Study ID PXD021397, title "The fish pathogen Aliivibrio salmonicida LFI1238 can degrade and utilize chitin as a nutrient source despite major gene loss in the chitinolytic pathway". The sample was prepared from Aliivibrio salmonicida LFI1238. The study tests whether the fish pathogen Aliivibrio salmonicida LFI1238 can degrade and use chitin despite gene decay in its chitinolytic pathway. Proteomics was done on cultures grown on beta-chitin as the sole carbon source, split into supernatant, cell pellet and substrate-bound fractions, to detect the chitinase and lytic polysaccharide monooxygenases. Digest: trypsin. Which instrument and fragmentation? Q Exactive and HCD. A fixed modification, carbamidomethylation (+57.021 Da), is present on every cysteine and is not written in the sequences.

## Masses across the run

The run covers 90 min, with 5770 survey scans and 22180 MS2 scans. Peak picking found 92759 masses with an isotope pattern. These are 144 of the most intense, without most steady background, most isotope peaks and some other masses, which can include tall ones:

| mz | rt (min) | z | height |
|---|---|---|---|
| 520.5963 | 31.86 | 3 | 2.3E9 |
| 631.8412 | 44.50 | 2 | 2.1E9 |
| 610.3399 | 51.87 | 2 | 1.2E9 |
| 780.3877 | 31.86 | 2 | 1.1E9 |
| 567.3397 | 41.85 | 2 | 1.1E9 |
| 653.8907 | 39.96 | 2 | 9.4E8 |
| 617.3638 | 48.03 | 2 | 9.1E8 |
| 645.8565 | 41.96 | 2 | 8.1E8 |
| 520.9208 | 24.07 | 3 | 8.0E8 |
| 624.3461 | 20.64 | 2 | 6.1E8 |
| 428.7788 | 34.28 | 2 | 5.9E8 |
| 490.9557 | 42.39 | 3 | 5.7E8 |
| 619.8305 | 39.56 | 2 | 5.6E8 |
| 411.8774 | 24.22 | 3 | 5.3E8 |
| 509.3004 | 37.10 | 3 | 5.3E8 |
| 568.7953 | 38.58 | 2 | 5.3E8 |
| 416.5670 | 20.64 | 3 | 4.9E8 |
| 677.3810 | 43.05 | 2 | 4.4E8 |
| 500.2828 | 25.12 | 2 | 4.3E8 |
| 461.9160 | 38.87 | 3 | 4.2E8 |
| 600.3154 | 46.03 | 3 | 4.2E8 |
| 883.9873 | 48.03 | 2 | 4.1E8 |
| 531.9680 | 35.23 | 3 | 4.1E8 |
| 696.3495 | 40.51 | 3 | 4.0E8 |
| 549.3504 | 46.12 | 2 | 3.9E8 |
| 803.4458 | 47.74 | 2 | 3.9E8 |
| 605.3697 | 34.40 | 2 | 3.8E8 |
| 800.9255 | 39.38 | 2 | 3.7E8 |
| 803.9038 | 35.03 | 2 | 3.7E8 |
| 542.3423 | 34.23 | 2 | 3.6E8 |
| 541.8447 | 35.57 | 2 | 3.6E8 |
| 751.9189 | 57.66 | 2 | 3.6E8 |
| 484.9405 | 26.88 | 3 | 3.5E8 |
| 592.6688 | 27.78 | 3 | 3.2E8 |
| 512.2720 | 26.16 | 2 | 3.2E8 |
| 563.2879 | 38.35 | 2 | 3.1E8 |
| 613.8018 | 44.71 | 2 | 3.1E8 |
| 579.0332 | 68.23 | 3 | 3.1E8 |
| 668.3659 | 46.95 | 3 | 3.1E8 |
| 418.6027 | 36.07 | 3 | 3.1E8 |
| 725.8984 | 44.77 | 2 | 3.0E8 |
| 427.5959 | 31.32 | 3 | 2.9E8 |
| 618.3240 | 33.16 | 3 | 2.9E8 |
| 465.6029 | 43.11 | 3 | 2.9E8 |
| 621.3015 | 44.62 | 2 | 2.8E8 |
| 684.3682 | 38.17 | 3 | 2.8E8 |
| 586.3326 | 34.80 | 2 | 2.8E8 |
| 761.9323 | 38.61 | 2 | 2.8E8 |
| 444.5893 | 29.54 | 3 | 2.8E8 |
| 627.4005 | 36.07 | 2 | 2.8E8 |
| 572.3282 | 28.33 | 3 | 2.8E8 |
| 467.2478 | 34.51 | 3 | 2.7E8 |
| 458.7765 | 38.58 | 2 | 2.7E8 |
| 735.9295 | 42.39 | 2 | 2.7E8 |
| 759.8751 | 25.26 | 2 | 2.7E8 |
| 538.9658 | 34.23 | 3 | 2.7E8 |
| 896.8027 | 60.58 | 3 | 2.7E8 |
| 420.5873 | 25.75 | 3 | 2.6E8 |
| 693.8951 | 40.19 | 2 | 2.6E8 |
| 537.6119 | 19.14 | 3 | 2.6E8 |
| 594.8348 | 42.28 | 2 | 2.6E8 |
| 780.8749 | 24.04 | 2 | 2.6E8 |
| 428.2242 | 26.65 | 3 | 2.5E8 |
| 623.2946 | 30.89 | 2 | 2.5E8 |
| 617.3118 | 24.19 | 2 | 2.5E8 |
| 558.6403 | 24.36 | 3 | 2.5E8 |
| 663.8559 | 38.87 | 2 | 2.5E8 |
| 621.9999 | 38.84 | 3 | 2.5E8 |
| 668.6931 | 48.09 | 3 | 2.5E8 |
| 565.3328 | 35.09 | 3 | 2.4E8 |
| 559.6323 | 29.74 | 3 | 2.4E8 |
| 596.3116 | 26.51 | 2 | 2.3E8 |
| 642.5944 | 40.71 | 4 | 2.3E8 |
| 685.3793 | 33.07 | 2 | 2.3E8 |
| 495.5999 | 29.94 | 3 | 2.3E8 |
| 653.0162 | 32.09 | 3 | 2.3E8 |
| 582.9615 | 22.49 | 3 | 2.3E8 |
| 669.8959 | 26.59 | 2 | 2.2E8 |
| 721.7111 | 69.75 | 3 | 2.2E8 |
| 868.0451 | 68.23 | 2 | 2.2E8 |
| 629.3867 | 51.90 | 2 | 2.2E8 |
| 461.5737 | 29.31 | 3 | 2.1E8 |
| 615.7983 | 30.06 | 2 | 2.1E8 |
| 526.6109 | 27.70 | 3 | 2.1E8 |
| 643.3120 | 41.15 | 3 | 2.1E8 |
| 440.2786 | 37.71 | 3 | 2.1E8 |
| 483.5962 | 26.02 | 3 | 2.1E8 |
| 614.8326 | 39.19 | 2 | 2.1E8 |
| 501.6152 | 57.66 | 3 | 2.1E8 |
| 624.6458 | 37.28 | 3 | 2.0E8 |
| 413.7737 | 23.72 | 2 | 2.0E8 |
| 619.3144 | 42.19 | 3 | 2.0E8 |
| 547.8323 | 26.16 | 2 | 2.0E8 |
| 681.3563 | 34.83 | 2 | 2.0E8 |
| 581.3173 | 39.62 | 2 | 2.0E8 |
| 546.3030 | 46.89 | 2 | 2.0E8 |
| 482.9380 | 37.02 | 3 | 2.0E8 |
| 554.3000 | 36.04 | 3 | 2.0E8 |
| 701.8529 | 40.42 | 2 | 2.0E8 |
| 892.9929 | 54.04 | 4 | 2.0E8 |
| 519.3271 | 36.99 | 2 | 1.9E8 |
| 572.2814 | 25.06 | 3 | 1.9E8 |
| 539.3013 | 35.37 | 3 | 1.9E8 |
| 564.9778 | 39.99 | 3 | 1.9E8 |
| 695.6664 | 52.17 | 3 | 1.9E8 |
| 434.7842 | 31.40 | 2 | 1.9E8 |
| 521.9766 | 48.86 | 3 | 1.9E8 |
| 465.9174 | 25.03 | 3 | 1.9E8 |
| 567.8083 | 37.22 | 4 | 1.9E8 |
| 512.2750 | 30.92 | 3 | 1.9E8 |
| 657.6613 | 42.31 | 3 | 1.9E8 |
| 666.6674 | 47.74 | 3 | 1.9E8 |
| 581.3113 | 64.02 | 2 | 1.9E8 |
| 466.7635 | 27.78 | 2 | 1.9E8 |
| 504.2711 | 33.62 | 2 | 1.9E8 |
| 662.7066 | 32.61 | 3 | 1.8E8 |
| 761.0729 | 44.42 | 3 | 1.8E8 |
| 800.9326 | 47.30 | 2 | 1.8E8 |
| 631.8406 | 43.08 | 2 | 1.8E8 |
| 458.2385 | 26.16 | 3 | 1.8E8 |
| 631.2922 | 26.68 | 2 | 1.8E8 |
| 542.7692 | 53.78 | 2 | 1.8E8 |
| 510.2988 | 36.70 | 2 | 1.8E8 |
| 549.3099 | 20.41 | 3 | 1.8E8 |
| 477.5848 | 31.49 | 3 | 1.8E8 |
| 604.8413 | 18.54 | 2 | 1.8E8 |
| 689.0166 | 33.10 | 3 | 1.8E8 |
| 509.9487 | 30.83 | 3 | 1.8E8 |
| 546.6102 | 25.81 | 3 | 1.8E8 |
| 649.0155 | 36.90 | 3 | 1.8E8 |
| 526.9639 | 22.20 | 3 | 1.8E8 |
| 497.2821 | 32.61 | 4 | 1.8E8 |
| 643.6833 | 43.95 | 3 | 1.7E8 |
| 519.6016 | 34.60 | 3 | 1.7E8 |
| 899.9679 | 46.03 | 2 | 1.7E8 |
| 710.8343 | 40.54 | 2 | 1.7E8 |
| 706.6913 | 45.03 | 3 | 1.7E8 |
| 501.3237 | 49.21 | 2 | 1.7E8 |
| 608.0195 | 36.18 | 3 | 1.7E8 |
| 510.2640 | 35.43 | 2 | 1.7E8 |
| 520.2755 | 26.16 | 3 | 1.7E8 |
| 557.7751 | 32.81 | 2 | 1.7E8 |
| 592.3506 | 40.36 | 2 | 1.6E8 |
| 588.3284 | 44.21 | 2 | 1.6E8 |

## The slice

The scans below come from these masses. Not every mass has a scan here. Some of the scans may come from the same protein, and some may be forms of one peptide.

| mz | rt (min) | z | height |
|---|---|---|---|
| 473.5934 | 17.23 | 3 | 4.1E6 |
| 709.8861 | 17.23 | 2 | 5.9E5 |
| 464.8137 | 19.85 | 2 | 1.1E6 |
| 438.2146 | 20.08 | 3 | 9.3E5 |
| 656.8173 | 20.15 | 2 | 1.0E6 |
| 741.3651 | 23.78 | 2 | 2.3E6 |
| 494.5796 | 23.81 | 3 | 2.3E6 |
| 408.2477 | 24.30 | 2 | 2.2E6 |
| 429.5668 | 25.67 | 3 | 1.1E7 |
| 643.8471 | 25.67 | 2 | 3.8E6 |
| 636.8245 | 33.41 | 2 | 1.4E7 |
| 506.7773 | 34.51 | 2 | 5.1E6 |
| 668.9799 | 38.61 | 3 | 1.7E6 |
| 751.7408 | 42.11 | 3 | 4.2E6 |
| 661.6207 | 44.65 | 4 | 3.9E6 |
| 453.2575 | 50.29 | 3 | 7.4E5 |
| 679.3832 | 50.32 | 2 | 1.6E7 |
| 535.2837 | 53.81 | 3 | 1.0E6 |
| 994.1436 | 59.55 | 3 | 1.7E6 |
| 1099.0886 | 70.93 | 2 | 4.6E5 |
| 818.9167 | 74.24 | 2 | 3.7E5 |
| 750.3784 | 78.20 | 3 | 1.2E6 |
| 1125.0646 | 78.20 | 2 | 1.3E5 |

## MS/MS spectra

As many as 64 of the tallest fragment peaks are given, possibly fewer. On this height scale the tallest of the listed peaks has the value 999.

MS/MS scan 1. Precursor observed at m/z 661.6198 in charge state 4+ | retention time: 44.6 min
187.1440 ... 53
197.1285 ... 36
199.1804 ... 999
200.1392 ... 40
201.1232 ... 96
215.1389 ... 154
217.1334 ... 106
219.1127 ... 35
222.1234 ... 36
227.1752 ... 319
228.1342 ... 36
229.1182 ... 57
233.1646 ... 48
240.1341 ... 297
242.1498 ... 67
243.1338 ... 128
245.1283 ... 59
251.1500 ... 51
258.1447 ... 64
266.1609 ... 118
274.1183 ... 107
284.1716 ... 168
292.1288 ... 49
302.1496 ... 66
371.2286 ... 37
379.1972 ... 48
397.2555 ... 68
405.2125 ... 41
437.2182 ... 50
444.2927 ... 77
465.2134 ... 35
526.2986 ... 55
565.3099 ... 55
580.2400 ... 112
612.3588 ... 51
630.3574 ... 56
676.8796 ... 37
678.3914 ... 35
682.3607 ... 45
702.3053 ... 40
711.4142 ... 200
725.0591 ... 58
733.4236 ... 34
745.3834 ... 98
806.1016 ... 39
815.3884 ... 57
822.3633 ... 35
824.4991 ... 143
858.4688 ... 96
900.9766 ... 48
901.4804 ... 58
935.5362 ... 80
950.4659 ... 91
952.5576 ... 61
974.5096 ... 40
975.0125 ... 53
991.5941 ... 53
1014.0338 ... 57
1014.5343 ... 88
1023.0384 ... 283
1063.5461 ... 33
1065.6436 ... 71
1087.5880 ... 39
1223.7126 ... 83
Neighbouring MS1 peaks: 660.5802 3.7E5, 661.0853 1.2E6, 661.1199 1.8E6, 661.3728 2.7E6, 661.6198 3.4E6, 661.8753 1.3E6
First choice: no confident match

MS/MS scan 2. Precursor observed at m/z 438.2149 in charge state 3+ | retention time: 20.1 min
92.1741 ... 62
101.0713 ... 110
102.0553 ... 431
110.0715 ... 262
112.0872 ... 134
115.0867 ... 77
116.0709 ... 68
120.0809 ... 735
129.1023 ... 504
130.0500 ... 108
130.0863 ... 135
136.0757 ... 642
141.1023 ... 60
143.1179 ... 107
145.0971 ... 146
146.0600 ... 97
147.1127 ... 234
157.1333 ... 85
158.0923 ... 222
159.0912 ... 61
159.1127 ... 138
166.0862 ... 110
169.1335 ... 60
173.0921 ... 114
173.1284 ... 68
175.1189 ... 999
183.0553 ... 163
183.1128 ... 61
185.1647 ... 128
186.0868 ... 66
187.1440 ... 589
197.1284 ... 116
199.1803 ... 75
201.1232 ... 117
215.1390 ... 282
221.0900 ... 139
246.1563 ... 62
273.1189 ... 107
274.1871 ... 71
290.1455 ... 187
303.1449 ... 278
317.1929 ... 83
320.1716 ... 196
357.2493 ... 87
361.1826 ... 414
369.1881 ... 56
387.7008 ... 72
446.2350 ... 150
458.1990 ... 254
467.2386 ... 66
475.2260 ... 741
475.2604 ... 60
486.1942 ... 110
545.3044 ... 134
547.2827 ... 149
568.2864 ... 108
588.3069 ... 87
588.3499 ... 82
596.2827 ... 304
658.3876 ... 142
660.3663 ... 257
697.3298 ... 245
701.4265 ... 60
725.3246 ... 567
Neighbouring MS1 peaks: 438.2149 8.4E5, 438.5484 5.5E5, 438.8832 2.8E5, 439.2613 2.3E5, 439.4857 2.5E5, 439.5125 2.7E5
First choice: YRFEELNADR
Est. probability: 99%
Annotation:
immonium E: 102.0553
immonium R-17: 112.0872
immonium F: 120.0809
immonium Y: 136.0757
y1-17: 158.0923
y1: 175.1189
internal NA: 186.0868
y2-17: 273.1189
y2: 290.1455
b2-17: 303.1449
b2: 320.1716
y3: 361.1826
y4-17: 458.1990
b3: 467.2386
y4: 475.2260
a4: 568.2864
y5: 588.3069
b4: 596.2827
a5: 697.3298
b5: 725.3246

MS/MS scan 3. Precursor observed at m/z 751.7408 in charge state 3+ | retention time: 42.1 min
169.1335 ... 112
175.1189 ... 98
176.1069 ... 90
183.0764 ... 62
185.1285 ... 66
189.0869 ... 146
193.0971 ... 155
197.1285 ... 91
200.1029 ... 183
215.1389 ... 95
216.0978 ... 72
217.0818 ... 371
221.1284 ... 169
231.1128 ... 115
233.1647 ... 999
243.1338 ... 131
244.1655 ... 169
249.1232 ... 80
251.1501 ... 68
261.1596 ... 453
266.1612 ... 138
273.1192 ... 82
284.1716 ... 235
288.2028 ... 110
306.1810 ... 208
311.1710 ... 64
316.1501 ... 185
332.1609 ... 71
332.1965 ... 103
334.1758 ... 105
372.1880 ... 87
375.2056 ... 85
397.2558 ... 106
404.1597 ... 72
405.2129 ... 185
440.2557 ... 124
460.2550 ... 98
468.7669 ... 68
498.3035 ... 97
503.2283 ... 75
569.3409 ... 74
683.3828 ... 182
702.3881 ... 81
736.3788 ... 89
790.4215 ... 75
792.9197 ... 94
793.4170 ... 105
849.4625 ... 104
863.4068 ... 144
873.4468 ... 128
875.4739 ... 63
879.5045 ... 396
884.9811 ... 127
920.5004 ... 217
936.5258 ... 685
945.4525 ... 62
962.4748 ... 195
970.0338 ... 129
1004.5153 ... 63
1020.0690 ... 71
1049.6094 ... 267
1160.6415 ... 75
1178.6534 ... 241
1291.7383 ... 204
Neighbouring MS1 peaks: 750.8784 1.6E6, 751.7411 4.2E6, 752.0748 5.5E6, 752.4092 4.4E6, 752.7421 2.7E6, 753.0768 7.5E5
First choice: FIAQMGSQVIELGPVNATIHK
Est. probability: 99%
Annotation:
internal PV-28: 169.1335
internal IA: 185.1285
internal PV: 197.1285
internal AQ: 200.1029
internal TI: 215.1389
internal SQ: 216.0978
a2: 233.1647
internal IE: 243.1338
internal IH: 251.1501
b2: 261.1596
y2-18: 266.1612
internal GSQ: 273.1192
y2: 284.1716
internal PVN: 311.1710
b3: 332.1965
internal GSQV: 372.1880
y3: 397.2558
internal QMGS: 404.1597
y8^2+: 440.2557
b4: 460.2550
y9^2+: 468.7669
y4: 498.3035
y5: 569.3409
y6: 683.3828
b8: 863.4068
y8: 879.5045
y9: 936.5258
b9-17: 945.4525
b9: 962.4748
y10: 1049.6094
y11-18: 1160.6415
y11: 1178.6534
y12: 1291.7383

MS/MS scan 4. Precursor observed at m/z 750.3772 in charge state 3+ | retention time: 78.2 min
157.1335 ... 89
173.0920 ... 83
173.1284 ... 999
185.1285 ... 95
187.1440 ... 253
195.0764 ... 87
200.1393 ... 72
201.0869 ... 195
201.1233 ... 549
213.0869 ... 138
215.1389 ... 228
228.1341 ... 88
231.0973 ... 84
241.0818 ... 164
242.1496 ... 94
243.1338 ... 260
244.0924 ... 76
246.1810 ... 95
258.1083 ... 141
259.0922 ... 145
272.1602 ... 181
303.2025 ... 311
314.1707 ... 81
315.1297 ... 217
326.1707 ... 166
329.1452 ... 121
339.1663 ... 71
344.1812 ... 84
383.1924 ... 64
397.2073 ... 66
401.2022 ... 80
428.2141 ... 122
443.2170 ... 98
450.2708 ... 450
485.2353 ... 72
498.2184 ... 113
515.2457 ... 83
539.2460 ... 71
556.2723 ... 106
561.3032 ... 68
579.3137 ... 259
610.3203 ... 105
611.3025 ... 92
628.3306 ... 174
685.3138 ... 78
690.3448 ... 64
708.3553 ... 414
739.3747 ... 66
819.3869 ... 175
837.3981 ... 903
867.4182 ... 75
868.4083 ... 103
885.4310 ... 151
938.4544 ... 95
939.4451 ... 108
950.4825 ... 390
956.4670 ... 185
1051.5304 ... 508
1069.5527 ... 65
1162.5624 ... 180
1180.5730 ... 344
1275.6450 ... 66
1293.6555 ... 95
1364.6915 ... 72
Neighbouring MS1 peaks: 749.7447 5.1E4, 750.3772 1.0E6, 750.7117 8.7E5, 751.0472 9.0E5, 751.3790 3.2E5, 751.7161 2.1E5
First choice: SLAENLQEALETLEEEFGVK
Est. probability: 99%
Annotation:
internal LA-28: 157.1335
internal AE-28: 173.0920
a2: 173.1284
internal LA: 185.1285
internal TL-28: 187.1440
internal NL-28: 200.1393
internal AE: 201.0869
b2: 201.1233
internal ET-18: 213.0869
internal TL: 215.1389
internal NL: 228.1341
internal ET: 231.0973
internal EE-18: 241.0818
internal LQ: 242.1496
internal LE: 243.1338
internal EN: 244.0924
y2: 246.1810
internal QE: 258.1083
internal EE: 259.0922
b3: 272.1602
y3: 303.2025
internal LAE: 314.1707
internal AEN: 315.1297
internal LET-18: 326.1707
internal QEA: 329.1452
internal LET: 344.1812
b4-18: 383.1924
b4: 401.2022
internal LAEN: 428.2141
internal EALE: 443.2170
y4: 450.2708
internal ENLQ: 485.2353
b5-17: 498.2184
b5: 515.2457
y5-18: 561.3032
y5: 579.3137
b6-18: 610.3203
b6-17: 611.3025
b6: 628.3306
y6-18: 690.3448
y6: 708.3553
y7-18: 819.3869
y7: 837.3981
b8-18: 867.4182
b8-17: 868.4083
b8: 885.4310
b9-18: 938.4544
b9-17: 939.4451
y8: 950.4825
b9: 956.4670
y9: 1051.5304
b10: 1069.5527
y10-18: 1162.5624
y10: 1180.5730
y11-18: 1275.6450
y11: 1293.6555
y12: 1364.6915

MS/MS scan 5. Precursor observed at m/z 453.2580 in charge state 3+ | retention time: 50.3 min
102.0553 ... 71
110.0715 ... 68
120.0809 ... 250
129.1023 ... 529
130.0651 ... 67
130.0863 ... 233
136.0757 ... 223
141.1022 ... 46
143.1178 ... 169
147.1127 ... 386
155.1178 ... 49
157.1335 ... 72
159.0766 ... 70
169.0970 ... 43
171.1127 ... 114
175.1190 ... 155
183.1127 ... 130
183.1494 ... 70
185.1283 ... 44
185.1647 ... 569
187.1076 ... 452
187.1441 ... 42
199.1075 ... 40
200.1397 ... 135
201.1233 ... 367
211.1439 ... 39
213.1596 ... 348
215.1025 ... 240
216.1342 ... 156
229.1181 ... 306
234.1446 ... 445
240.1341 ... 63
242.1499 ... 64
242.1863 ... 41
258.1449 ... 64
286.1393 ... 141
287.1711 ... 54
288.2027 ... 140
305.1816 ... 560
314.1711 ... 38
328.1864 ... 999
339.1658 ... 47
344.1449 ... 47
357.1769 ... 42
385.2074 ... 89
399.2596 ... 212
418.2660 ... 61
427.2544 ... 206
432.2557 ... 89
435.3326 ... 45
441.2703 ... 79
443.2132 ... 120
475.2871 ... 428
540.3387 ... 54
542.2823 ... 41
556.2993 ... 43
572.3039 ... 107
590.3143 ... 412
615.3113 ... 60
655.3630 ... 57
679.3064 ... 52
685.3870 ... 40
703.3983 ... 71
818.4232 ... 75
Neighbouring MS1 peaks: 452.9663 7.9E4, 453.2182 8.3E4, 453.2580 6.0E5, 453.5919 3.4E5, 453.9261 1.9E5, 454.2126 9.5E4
First choice: VLDVLDLDGIASK
Est. probability: 99%
Annotation:
y1-18: 129.1023
y1-17: 130.0863
internal GI-28: 143.1178
y1: 147.1127
internal IA-28: 157.1335
internal AS: 159.0766
internal GI: 171.1127
internal IA: 185.1283
a2: 185.1647
internal DV-28: 187.1076
y4-17^2+: 201.1233
b2: 213.1596
internal DV: 215.1025
y2-18: 216.1342
internal LD: 229.1181
y2: 234.1446
internal GIA: 242.1499
internal LDG: 286.1393
y3-18: 287.1711
y3: 305.1816
b3: 328.1864
internal DLD: 344.1449
internal DGIA: 357.1769
a4: 399.2596
y4: 418.2660
b4: 427.2544
internal LDVL: 441.2703
internal DVLD: 443.2132
y5: 475.2871
b5: 540.3387
y6-18: 572.3039
y6: 590.3143
b6: 655.3630
y7-18: 685.3870
y7: 703.3983
y8: 818.4232

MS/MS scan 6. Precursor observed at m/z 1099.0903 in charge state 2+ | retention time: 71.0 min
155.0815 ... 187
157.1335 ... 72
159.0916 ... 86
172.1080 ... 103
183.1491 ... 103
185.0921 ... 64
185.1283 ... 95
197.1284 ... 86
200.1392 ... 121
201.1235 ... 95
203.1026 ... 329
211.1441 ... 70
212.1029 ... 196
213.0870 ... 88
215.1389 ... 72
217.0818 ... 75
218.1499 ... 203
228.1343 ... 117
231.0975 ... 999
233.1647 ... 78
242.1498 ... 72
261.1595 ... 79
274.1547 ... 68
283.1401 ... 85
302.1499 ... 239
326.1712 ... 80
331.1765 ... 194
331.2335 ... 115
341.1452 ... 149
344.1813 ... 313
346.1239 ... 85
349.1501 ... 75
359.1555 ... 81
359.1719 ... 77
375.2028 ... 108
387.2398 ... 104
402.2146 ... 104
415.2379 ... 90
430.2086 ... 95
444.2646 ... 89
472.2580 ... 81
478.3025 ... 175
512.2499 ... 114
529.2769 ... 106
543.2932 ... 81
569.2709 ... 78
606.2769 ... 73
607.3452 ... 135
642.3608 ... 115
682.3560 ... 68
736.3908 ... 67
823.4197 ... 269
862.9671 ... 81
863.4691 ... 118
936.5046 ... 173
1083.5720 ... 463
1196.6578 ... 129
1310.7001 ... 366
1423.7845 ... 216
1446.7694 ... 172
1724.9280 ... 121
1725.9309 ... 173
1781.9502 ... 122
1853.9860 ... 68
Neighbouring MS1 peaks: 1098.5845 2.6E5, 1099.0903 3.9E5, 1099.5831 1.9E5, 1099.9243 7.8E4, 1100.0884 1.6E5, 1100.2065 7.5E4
First choice: TEIAGPGFINIFLSEEFLAK at M+1
Est. probability: 99%
Annotation:
internal GP: 155.0815
internal IA-28: 157.1335
internal IA: 185.1283
y2-18: 200.1392
y2-17: 201.1235
a2: 203.1026
internal GPG: 212.1029
b2-18: 213.0870
internal SE: 217.0818
y2: 218.1499
internal IN: 228.1343
b2: 231.0975
internal FI-28: 233.1647
internal IAG: 242.1498
internal FI: 261.1595
internal AGPG: 283.1401
internal PGF: 302.1499
b3-18: 326.1712
y3: 331.2335
b3: 344.1813
internal SEE: 346.1239
internal GPGF: 359.1719
internal FIN: 375.2028
y4: 478.3025
internal PGFIN: 529.2769
y5: 607.3452
internal PGFINI: 642.3608
y6: 736.3908
y7: 823.4197
y15^2+: 862.9671
y15^2+ isotope: 863.4691
y8: 936.5046
y9: 1083.5720
y10: 1196.6578
y11: 1310.7001
y12: 1423.7845
y15: 1724.9280
y15 isotope: 1725.9309
y16: 1781.9502

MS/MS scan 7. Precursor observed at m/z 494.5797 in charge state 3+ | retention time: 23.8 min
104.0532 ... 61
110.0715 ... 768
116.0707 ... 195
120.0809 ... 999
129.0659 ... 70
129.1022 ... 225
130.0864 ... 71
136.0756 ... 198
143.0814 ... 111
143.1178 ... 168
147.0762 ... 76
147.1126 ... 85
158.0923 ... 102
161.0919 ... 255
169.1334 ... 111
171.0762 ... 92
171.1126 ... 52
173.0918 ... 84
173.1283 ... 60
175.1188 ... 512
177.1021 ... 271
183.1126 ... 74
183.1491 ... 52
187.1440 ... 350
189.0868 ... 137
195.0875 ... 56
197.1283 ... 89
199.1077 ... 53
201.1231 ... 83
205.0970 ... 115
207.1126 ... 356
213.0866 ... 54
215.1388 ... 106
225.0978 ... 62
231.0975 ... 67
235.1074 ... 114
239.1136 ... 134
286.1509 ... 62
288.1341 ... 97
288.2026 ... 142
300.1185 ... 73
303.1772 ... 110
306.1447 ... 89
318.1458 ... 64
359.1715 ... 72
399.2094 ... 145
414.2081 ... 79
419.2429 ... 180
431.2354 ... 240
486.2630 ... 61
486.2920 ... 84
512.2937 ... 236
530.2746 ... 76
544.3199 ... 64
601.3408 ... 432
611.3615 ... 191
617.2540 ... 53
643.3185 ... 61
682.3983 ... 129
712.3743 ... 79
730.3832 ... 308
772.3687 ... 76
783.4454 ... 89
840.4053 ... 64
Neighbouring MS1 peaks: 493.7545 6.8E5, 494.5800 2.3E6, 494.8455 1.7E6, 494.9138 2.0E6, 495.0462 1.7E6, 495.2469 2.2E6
First choice: FSTESTVEGLQQR
Est. probability: 99%
Annotation:
immonium F: 120.0809
y1-17: 158.0923
y1: 175.1188
a2: 207.1126
b2: 235.1074
y2-17: 286.1509
y2: 303.1772
b3-18: 318.1458
y3-17: 414.2081
y3: 431.2354
y4: 544.3199
y5: 601.3408
y6-18: 712.3743
y6: 730.3832

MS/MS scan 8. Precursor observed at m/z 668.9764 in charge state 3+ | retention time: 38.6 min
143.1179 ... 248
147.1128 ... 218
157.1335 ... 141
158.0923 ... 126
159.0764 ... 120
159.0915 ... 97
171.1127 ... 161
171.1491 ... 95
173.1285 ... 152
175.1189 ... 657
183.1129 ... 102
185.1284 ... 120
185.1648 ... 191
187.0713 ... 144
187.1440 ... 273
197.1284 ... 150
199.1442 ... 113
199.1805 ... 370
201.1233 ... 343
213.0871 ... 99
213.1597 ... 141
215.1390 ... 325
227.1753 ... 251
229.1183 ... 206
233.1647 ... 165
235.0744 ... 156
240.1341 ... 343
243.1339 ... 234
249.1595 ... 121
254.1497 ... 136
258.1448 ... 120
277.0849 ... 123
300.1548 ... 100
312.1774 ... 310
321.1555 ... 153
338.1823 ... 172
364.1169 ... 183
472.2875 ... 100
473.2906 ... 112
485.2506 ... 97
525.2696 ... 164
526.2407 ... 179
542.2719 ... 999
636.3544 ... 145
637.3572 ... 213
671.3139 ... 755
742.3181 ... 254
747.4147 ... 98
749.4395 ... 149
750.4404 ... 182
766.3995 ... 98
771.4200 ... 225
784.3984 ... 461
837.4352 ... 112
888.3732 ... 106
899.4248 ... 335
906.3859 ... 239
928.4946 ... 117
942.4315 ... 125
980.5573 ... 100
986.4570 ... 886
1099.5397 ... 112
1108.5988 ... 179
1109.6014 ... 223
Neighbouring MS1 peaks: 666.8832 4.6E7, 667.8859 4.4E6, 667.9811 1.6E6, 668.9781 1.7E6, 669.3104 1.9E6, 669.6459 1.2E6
First choice: EKGEVSM(+15.99)ELSDLEGFYR
Est. probability: 99%
Annotation:
y1-17: 158.0923
internal GE-28: 159.0764
internal LS-28: 173.1285
y1: 175.1189
internal LS-18: 183.1129
internal GE: 187.0713
internal LS: 201.1233
internal EL-28: 215.1390
internal EV: 229.1183
internal SM(+15.99): 235.0744
b2-18: 240.1341
internal EL: 243.1339
b2: 258.1448
internal M(+15.99)E: 277.0849
internal LEG: 300.1548
y2-17: 321.1555
y2: 338.1823
internal SM(+15.99)E: 364.1169
y3: 485.2506
b5-18: 525.2696
y4: 542.2719
y5: 671.3139
y6: 784.3984
b8-18: 888.3732
y7: 899.4248
b8: 906.3859
y8: 986.4570
y9: 1099.5397

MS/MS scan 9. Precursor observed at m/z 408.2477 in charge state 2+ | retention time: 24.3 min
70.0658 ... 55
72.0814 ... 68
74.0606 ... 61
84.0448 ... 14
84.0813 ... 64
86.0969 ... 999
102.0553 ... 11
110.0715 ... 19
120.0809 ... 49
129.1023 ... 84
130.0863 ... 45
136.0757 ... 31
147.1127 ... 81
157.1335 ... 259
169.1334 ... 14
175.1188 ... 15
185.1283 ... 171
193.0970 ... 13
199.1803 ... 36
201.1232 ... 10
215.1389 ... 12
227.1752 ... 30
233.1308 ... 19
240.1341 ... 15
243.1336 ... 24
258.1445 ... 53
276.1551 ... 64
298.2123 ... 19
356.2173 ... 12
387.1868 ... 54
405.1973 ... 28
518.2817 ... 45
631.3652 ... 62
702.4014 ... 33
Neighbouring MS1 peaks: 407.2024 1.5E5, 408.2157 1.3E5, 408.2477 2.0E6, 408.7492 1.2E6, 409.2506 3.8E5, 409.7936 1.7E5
First choice: LALLEEK
Est. probability: 50%
Runners-up: IALIEEK, probability 50%
Annotation, assuming the first:
immonium E-18: 84.0448
immonium K-17: 84.0813
immonium L/I: 86.0969
immonium E: 102.0553
y1-18: 129.1023
y1-17: 130.0863
y1: 147.1127
a2: 157.1335
b2: 185.1283
internal LL-28: 199.1803
internal LE-28: 215.1389
internal LL: 227.1752
internal LE: 243.1336
y2-18: 258.1445
y2: 276.1551
b3: 298.2123
internal LLE: 356.2173
y3-18: 387.1868
y3: 405.1973
y4: 518.2817
y5: 631.3652
y6: 702.4014

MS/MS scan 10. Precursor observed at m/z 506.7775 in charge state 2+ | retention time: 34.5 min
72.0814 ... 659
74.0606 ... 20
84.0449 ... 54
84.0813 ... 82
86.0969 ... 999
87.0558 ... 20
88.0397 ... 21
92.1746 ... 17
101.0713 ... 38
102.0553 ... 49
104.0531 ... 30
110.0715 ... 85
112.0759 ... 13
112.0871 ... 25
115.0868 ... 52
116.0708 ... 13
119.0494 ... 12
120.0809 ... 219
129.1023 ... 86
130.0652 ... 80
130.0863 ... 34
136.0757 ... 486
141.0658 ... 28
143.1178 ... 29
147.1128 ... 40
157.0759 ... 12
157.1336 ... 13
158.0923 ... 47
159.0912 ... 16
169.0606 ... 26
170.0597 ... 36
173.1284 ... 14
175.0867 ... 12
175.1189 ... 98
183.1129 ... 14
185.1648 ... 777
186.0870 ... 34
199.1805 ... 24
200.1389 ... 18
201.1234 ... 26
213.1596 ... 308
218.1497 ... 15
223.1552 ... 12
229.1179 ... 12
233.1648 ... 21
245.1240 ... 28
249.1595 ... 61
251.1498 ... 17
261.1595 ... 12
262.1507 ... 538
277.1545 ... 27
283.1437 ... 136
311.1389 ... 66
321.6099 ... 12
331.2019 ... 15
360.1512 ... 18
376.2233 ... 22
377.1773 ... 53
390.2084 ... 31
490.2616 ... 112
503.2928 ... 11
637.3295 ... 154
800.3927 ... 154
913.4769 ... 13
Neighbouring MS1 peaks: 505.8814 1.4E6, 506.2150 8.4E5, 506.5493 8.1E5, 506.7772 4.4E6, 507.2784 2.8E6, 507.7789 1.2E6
First choice: VLYFIDSR
Est. probability: 99%
Annotation:
immonium V: 72.0814
immonium L/I: 86.0969
immonium D: 88.0397
immonium R-17: 112.0871
immonium F: 120.0809
immonium Y: 136.0757
y1-17: 158.0923
y1: 175.1189
a2: 185.1648
internal ID-28: 201.1234
b2: 213.1596
internal ID: 229.1179
internal FI-28: 233.1648
y2-17: 245.1240
internal LY-28: 249.1595
internal FI: 261.1595
y2: 262.1507
internal LY: 277.1545
internal YF-28: 283.1437
internal YF: 311.1389
y3-17: 360.1512
b3: 376.2233
y3: 377.1773
y4: 490.2616
y5: 637.3295
y6: 800.3927
y7: 913.4769

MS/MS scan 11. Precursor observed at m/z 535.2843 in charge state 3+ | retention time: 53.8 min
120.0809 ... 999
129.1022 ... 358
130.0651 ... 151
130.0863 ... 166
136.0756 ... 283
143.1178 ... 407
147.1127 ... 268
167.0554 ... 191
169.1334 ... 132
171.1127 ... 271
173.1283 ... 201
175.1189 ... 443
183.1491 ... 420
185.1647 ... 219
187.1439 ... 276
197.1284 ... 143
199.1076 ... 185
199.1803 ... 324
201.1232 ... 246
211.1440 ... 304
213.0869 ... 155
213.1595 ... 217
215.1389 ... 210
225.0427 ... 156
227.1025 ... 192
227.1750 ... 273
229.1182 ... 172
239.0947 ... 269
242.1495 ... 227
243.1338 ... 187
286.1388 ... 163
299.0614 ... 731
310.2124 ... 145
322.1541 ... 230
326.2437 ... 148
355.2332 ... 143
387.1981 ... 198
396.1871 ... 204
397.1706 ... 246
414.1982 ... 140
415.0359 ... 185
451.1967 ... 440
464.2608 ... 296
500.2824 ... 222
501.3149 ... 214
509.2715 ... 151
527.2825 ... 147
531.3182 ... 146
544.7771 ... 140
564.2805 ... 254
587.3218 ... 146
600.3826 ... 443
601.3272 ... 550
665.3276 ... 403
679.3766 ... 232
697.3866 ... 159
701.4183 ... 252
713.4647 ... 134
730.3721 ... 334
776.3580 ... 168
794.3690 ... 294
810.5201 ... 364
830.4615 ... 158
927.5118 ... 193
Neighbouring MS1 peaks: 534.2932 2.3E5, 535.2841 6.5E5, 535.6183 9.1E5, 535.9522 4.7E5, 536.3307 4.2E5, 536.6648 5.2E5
First choice: QGLDLLGIETLERM(+15.99)
Est. probability: 99%
Annotation:
y2: 322.1541
y3-64: 387.1981
b4-18: 396.1871
b4-17: 397.1706
b4: 414.1982
y3: 451.1967
y4-64: 500.2824
b5-18: 509.2715
b5: 527.2825
y4: 564.2805
y5-64: 601.3272
y5: 665.3276
b7-18: 679.3766
b7: 697.3866
y6-64: 730.3721
y6-18: 776.3580
y6: 794.3690

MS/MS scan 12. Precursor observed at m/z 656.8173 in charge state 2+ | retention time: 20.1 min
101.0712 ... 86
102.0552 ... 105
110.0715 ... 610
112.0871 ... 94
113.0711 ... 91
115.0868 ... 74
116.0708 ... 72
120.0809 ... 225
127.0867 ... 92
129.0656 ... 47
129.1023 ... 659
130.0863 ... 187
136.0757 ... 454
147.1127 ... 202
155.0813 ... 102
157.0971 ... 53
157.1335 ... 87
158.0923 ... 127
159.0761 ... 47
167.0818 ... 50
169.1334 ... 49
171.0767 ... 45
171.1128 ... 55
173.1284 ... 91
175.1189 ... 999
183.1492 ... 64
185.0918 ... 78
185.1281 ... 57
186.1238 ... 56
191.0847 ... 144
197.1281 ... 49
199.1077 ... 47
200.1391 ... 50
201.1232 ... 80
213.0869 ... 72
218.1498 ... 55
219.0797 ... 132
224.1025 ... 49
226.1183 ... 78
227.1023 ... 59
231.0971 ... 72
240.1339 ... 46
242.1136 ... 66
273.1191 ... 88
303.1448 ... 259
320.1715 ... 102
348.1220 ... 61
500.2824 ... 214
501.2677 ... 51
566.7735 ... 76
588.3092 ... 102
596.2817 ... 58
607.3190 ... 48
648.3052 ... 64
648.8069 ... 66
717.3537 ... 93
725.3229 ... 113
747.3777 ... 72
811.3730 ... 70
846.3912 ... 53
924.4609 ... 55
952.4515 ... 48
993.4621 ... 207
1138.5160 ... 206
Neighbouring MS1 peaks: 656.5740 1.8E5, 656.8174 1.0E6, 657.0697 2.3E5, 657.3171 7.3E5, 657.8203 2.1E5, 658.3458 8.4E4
Same neutral mass as scan 2, in a different charge state and at about the same time. The peaks in common include that scan's b2, b4, b5, y1 and y5.
First choice: YRFEELNADR
Est. probability: 99%
Annotation:
immonium E: 102.0552
immonium R-17: 112.0871
immonium F: 120.0809
immonium Y: 136.0757
y1-17: 158.0923
y1: 175.1189
y2-17: 273.1191
b2-17: 303.1448
b2: 320.1715
y9-17^2+: 566.7735
y5: 588.3092
b4: 596.2817
p-17^2+: 648.3052
p-17^2+ isotope: 648.8069
y6: 717.3537
b5: 725.3229
y7: 846.3912
a7: 924.4609
b7: 952.4515
y8: 993.4621
b9: 1138.5160

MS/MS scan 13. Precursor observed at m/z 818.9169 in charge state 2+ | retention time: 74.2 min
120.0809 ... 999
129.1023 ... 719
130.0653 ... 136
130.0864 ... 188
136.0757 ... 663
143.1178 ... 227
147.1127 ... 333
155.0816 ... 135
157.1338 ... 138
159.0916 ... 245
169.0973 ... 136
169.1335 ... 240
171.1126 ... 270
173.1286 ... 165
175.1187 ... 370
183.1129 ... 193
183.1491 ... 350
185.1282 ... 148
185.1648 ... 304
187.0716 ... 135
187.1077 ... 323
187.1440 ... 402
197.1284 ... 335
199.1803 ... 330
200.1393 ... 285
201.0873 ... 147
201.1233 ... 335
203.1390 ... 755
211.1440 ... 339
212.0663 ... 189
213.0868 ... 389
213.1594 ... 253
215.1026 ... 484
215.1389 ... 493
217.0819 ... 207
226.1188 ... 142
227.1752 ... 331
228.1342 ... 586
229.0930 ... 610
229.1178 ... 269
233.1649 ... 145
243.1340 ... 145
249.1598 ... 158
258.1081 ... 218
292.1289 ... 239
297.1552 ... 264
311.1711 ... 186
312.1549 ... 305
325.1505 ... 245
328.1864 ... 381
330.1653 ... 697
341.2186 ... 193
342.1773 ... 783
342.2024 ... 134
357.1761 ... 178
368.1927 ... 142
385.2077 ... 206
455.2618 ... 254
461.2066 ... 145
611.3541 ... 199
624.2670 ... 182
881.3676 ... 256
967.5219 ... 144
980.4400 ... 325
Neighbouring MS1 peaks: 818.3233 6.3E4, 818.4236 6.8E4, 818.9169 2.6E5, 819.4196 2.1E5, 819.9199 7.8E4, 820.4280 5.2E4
First choice: LTDMYQEVLNNLLA
Est. probability: 99%
Annotation:
immonium Y: 136.0757
y2-18: 185.1282
a2: 187.1440
b2-18: 197.1284
y2: 203.1390
b2: 215.1389
b3-18: 312.1549
b3: 330.1653
internal NLL: 341.2186
internal LNN: 342.1773
internal EVL: 342.2024
internal QEV: 357.1761
internal LNNL: 455.2618
b4: 461.2066
b5: 624.2670
b7: 881.3676
b8: 980.4400

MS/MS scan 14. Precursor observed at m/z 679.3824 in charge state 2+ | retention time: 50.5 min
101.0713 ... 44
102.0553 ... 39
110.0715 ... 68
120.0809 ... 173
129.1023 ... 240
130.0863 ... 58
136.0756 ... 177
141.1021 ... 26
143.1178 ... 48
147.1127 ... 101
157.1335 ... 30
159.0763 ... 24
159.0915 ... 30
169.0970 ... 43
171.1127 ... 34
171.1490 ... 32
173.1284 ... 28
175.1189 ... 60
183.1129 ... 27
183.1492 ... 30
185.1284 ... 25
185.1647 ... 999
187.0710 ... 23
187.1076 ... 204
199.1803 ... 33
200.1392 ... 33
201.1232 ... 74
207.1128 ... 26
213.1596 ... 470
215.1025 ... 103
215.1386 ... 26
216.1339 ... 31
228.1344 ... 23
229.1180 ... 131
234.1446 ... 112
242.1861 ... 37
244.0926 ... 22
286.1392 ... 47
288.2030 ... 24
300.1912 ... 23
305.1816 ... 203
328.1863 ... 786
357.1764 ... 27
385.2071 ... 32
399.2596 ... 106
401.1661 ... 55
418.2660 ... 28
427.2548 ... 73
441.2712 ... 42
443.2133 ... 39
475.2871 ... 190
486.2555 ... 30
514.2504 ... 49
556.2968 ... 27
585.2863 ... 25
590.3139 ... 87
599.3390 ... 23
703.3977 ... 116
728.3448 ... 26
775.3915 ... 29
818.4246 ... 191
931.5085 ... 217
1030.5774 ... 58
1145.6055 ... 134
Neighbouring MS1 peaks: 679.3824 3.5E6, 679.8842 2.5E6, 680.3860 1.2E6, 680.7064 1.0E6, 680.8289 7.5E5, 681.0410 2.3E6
The same neutral mass as scan 5, at another charge and at about the same time. Recurring here: that scan's y1, y2, y3, y4, y5, y6, y7 and y8.
First choice: VLDVLDLDGIASK
Est. probability: 99%
Annotation:
y1-18: 129.1023
y1-17: 130.0863
internal GI-28: 143.1178
y1: 147.1127
internal IA-28: 157.1335
internal AS: 159.0763
internal GI: 171.1127
internal IA: 185.1284
a2: 185.1647
internal DV-28: 187.1076
internal LD-28: 201.1232
b2: 213.1596
internal DV: 215.1025
y2-18: 216.1339
internal LD: 229.1180
y2: 234.1446
internal LDG: 286.1392
a3: 300.1912
y3: 305.1816
b3: 328.1863
internal DGIA: 357.1764
a4: 399.2596
internal DLDG: 401.1661
y4: 418.2660
b4: 427.2548
internal LDVL: 441.2712
internal DVLD: 443.2133
y5: 475.2871
y6: 590.3139
y7: 703.3977
y8: 818.4246
y9: 931.5085
y10: 1030.5774
y11: 1145.6055

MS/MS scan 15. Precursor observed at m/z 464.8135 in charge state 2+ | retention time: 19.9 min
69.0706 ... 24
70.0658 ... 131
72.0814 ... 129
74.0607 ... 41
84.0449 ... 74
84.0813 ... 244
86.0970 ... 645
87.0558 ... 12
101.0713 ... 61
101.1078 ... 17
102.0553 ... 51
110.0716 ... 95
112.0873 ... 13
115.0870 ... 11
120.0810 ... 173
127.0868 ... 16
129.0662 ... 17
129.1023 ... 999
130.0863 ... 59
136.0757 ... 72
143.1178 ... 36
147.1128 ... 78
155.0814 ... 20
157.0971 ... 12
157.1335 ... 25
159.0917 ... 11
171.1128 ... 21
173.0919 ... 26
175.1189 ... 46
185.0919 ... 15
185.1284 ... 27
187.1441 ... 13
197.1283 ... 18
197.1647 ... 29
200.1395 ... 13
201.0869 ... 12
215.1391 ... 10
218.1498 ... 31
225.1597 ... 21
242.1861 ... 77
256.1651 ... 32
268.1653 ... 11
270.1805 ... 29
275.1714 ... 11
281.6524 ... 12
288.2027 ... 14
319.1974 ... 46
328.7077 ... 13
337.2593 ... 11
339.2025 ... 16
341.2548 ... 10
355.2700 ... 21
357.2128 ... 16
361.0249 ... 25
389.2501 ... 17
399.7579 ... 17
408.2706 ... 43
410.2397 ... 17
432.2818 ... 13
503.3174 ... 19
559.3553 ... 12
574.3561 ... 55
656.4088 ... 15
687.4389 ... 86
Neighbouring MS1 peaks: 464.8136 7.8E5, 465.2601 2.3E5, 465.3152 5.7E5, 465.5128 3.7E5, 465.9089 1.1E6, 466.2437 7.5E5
First choice: LKLAALTAK
Est. probability: 99%
Annotation:
immonium T: 74.0607
immonium K-17: 84.0813
immonium L/I: 86.0970
immonium K: 101.1078
y1-18: 129.1023
y1-17: 130.0863
y1: 147.1128
y2-18: 200.1395
y2: 218.1498
b2-17: 225.1597
b2: 242.1861
internal LAA: 256.1651
y3: 319.1974
b3-18: 337.2593
b3: 355.2700
internal AALT: 357.2128
y8-17^2+: 399.7579
y8^2+: 408.2706
y4: 432.2818
y5: 503.3174
y6: 574.3561
y7: 687.4389

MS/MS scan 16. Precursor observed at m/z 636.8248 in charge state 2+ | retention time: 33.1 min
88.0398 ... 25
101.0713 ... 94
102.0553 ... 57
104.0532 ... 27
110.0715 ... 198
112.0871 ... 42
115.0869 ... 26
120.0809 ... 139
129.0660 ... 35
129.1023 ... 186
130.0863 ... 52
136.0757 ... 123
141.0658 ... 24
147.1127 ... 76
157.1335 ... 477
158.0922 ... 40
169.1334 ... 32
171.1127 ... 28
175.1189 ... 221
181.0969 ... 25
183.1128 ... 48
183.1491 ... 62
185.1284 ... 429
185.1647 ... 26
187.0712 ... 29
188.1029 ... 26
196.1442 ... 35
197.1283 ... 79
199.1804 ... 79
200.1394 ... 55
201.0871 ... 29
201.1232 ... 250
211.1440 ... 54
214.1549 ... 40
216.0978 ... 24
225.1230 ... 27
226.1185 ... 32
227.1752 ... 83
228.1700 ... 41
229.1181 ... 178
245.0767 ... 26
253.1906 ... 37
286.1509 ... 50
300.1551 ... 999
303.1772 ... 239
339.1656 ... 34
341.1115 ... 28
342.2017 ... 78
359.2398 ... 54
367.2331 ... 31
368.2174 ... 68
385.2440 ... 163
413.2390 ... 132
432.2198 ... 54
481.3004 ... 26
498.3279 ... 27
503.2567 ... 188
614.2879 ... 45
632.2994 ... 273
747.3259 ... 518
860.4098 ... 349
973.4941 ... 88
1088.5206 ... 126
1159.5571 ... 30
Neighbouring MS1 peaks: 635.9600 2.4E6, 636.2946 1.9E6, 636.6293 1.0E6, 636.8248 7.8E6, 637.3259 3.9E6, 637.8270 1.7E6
First choice: LADLLDEAEQR
Est. probability: 99%
Annotation:
immonium D: 88.0398
immonium Q: 101.0713
immonium E: 102.0553
immonium R-17: 112.0871
a2: 157.1335
y1-17: 158.0922
y1: 175.1189
b2: 185.1284
internal AD: 187.0712
internal LL-28: 199.1804
internal EA: 201.0871
internal DL-28: 201.1232
internal LL: 227.1752
internal DL: 229.1181
internal DE: 245.0767
y2-17: 286.1509
b3: 300.1551
y2: 303.1772
internal DLL: 342.2017
a4: 385.2440
b4: 413.2390
y3: 432.2198
y4: 503.2567
y5-18: 614.2879
y5: 632.2994
y6: 747.3259
y7: 860.4098
y8: 973.4941
y9: 1088.5206
y10: 1159.5571

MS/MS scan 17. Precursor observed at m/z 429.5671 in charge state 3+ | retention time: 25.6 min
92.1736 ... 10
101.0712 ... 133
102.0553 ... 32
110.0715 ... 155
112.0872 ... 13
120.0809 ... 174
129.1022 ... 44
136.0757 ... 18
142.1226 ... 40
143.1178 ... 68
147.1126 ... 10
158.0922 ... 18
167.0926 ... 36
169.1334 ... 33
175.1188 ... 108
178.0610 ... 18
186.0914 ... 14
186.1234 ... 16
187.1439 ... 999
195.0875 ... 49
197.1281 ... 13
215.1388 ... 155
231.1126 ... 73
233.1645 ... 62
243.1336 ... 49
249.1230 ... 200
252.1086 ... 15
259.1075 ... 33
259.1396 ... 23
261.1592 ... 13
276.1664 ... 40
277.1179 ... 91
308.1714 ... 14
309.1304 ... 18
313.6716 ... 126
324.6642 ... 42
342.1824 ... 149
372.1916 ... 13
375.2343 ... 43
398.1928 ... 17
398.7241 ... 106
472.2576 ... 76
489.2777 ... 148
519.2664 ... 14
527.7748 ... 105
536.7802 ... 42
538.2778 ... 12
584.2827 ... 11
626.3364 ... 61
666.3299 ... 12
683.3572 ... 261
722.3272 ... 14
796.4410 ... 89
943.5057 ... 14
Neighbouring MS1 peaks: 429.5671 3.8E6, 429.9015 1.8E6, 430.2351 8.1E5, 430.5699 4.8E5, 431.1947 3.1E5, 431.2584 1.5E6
First choice: TLEFLGHNVTR
Est. probability: 99%
Annotation:
immonium E: 102.0553
immonium H: 110.0715
immonium R-17: 112.0872
immonium F: 120.0809
y1-17: 158.0922
internal GH-28: 167.0926
y1: 175.1188
a2: 187.1439
internal GH: 195.0875
b2-18: 197.1281
b2: 215.1388
internal FL-28: 233.1645
internal LE: 243.1336
internal EF-28: 249.1230
internal HN: 252.1086
internal EF-18: 259.1075
y2-17: 259.1396
internal FL: 261.1592
y2: 276.1664
internal EF: 277.1179
internal LGH: 308.1714
internal GHN: 309.1304
y5^2+: 313.6716
y6^2+: 342.1824
y3: 375.2343
y7^2+: 398.7241
y8^2+: 472.2576
y4: 489.2777
y9-18^2+: 527.7748
y9^2+: 536.7802
y5: 626.3364
y6-17: 666.3299
y6: 683.3572
y7: 796.4410
y8: 943.5057

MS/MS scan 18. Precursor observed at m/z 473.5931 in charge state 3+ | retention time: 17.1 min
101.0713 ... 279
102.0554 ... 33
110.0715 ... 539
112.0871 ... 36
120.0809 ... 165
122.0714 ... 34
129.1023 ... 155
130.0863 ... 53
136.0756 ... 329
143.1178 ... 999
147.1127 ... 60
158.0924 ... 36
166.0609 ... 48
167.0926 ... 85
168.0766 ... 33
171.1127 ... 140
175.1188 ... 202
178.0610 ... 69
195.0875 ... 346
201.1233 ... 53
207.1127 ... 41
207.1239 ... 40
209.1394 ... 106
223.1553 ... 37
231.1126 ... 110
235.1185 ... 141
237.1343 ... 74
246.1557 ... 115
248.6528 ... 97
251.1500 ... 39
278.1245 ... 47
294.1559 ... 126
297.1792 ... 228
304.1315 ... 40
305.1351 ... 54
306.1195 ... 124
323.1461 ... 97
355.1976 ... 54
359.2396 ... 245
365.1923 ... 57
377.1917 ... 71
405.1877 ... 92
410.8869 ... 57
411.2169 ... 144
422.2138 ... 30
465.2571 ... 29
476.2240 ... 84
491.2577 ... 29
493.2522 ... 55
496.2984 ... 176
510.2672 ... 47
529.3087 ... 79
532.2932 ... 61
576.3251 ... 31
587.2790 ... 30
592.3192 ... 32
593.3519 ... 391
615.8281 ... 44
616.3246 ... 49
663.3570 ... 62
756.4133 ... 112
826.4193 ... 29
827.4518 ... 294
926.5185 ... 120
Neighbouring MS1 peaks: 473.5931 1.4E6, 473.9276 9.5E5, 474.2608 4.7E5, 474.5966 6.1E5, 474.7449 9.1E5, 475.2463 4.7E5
First choice: GIQGHVAYPHIAR
Est. probability: 99%
Annotation:
immonium Q: 101.0713
immonium H: 110.0715
immonium R-17: 112.0871
immonium Y: 136.0756
a2: 143.1178
y1-17: 158.0924
internal GH-28: 167.0926
b2: 171.1127
y1: 175.1188
internal GH: 195.0875
internal PH-28: 207.1239
internal HV-28: 209.1394
internal HI-28: 223.1553
internal PH: 235.1185
internal HV: 237.1343
y2: 246.1557
y4^2+: 248.6528
internal HI: 251.1500
internal GHV: 294.1559
y5^2+: 297.1792
internal QGH: 323.1461
y3: 359.2396
internal GHVA: 365.1923
internal QGHV: 422.2138
a5: 465.2571
b5-17: 476.2240
b5: 493.2522
y4: 496.2984
y9^2+: 532.2932
y5-17: 576.3251
b6: 592.3192
y5: 593.3519
y11-17^2+: 616.3246
b7: 663.3570
y6: 756.4133
b8: 826.4193
y7: 827.4518
y8: 926.5185

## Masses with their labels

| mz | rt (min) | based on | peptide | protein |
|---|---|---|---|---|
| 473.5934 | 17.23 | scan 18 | GIQGHVAYPHIAR | dapE |
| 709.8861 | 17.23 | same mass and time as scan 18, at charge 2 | GIQGHVAYPHIAR | dapE |
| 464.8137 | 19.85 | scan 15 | LKLAALTAK | argS |
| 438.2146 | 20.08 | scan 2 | YRFEELNADR | argS |
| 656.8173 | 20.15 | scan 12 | YRFEELNADR | argS |
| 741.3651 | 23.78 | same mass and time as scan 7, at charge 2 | FSTESTVEGLQQR | dapE |
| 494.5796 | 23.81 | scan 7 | FSTESTVEGLQQR | dapE |
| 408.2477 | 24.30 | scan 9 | LALLEEK (I or L uncertain) | argS |
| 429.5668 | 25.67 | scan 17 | TLEFLGHNVTR | argS |
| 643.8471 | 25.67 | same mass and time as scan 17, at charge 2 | TLEFLGHNVTR | argS |
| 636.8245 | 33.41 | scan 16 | LADLLDEAEQR | argS |
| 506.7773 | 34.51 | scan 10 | VLYFIDSR | argS |
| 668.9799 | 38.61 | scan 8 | EKGEVSM(+15.99)ELSDLEGFYR | argS |
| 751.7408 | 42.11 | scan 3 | FIAQMGSQVIELGPVNATIHK | dapE |
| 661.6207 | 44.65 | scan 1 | unlabelled | - |
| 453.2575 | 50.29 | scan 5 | VLDVLDLDGIASK | argS |
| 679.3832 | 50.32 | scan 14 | VLDVLDLDGIASK | argS |
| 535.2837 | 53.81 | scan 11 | QGLDLLGIETLERM(+15.99) | argS |
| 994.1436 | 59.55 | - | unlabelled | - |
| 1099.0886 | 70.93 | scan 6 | TEIAGPGFINIFLSEEFLAK at M+1 | argS |
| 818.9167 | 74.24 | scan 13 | LTDMYQEVLNNLLA | dapE |
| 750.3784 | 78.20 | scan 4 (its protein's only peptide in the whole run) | SLAENLQEALETLEEEFGVK | Uncharacterized protein (B6EP61) (rests on one peptide) |
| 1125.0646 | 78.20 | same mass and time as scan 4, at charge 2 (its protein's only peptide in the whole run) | SLAENLQEALETLEEEFGVK | Uncharacterized protein (B6EP61) (rests on one peptide) |

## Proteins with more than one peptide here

- Scans 2, 5, 6, 8, 9, 10, 11, 12, 14, 15, 16 and 17: 10 peptides of Arginine--tRNA ligase (argS, B6EI57). These scans cover residues 62-94, 145-155, 179-195, 324-341, 391-401, 403-409, 552-560 and 564-577 of its 577 residues.
- Scans 3, 7, 13 and 18: 4 peptides of Succinyl-diaminopimelate desuccinylase (dapE, B6EJS8). These scans cover residues 191-203, 260-272, 331-351 and 364-377 of its 377 residues.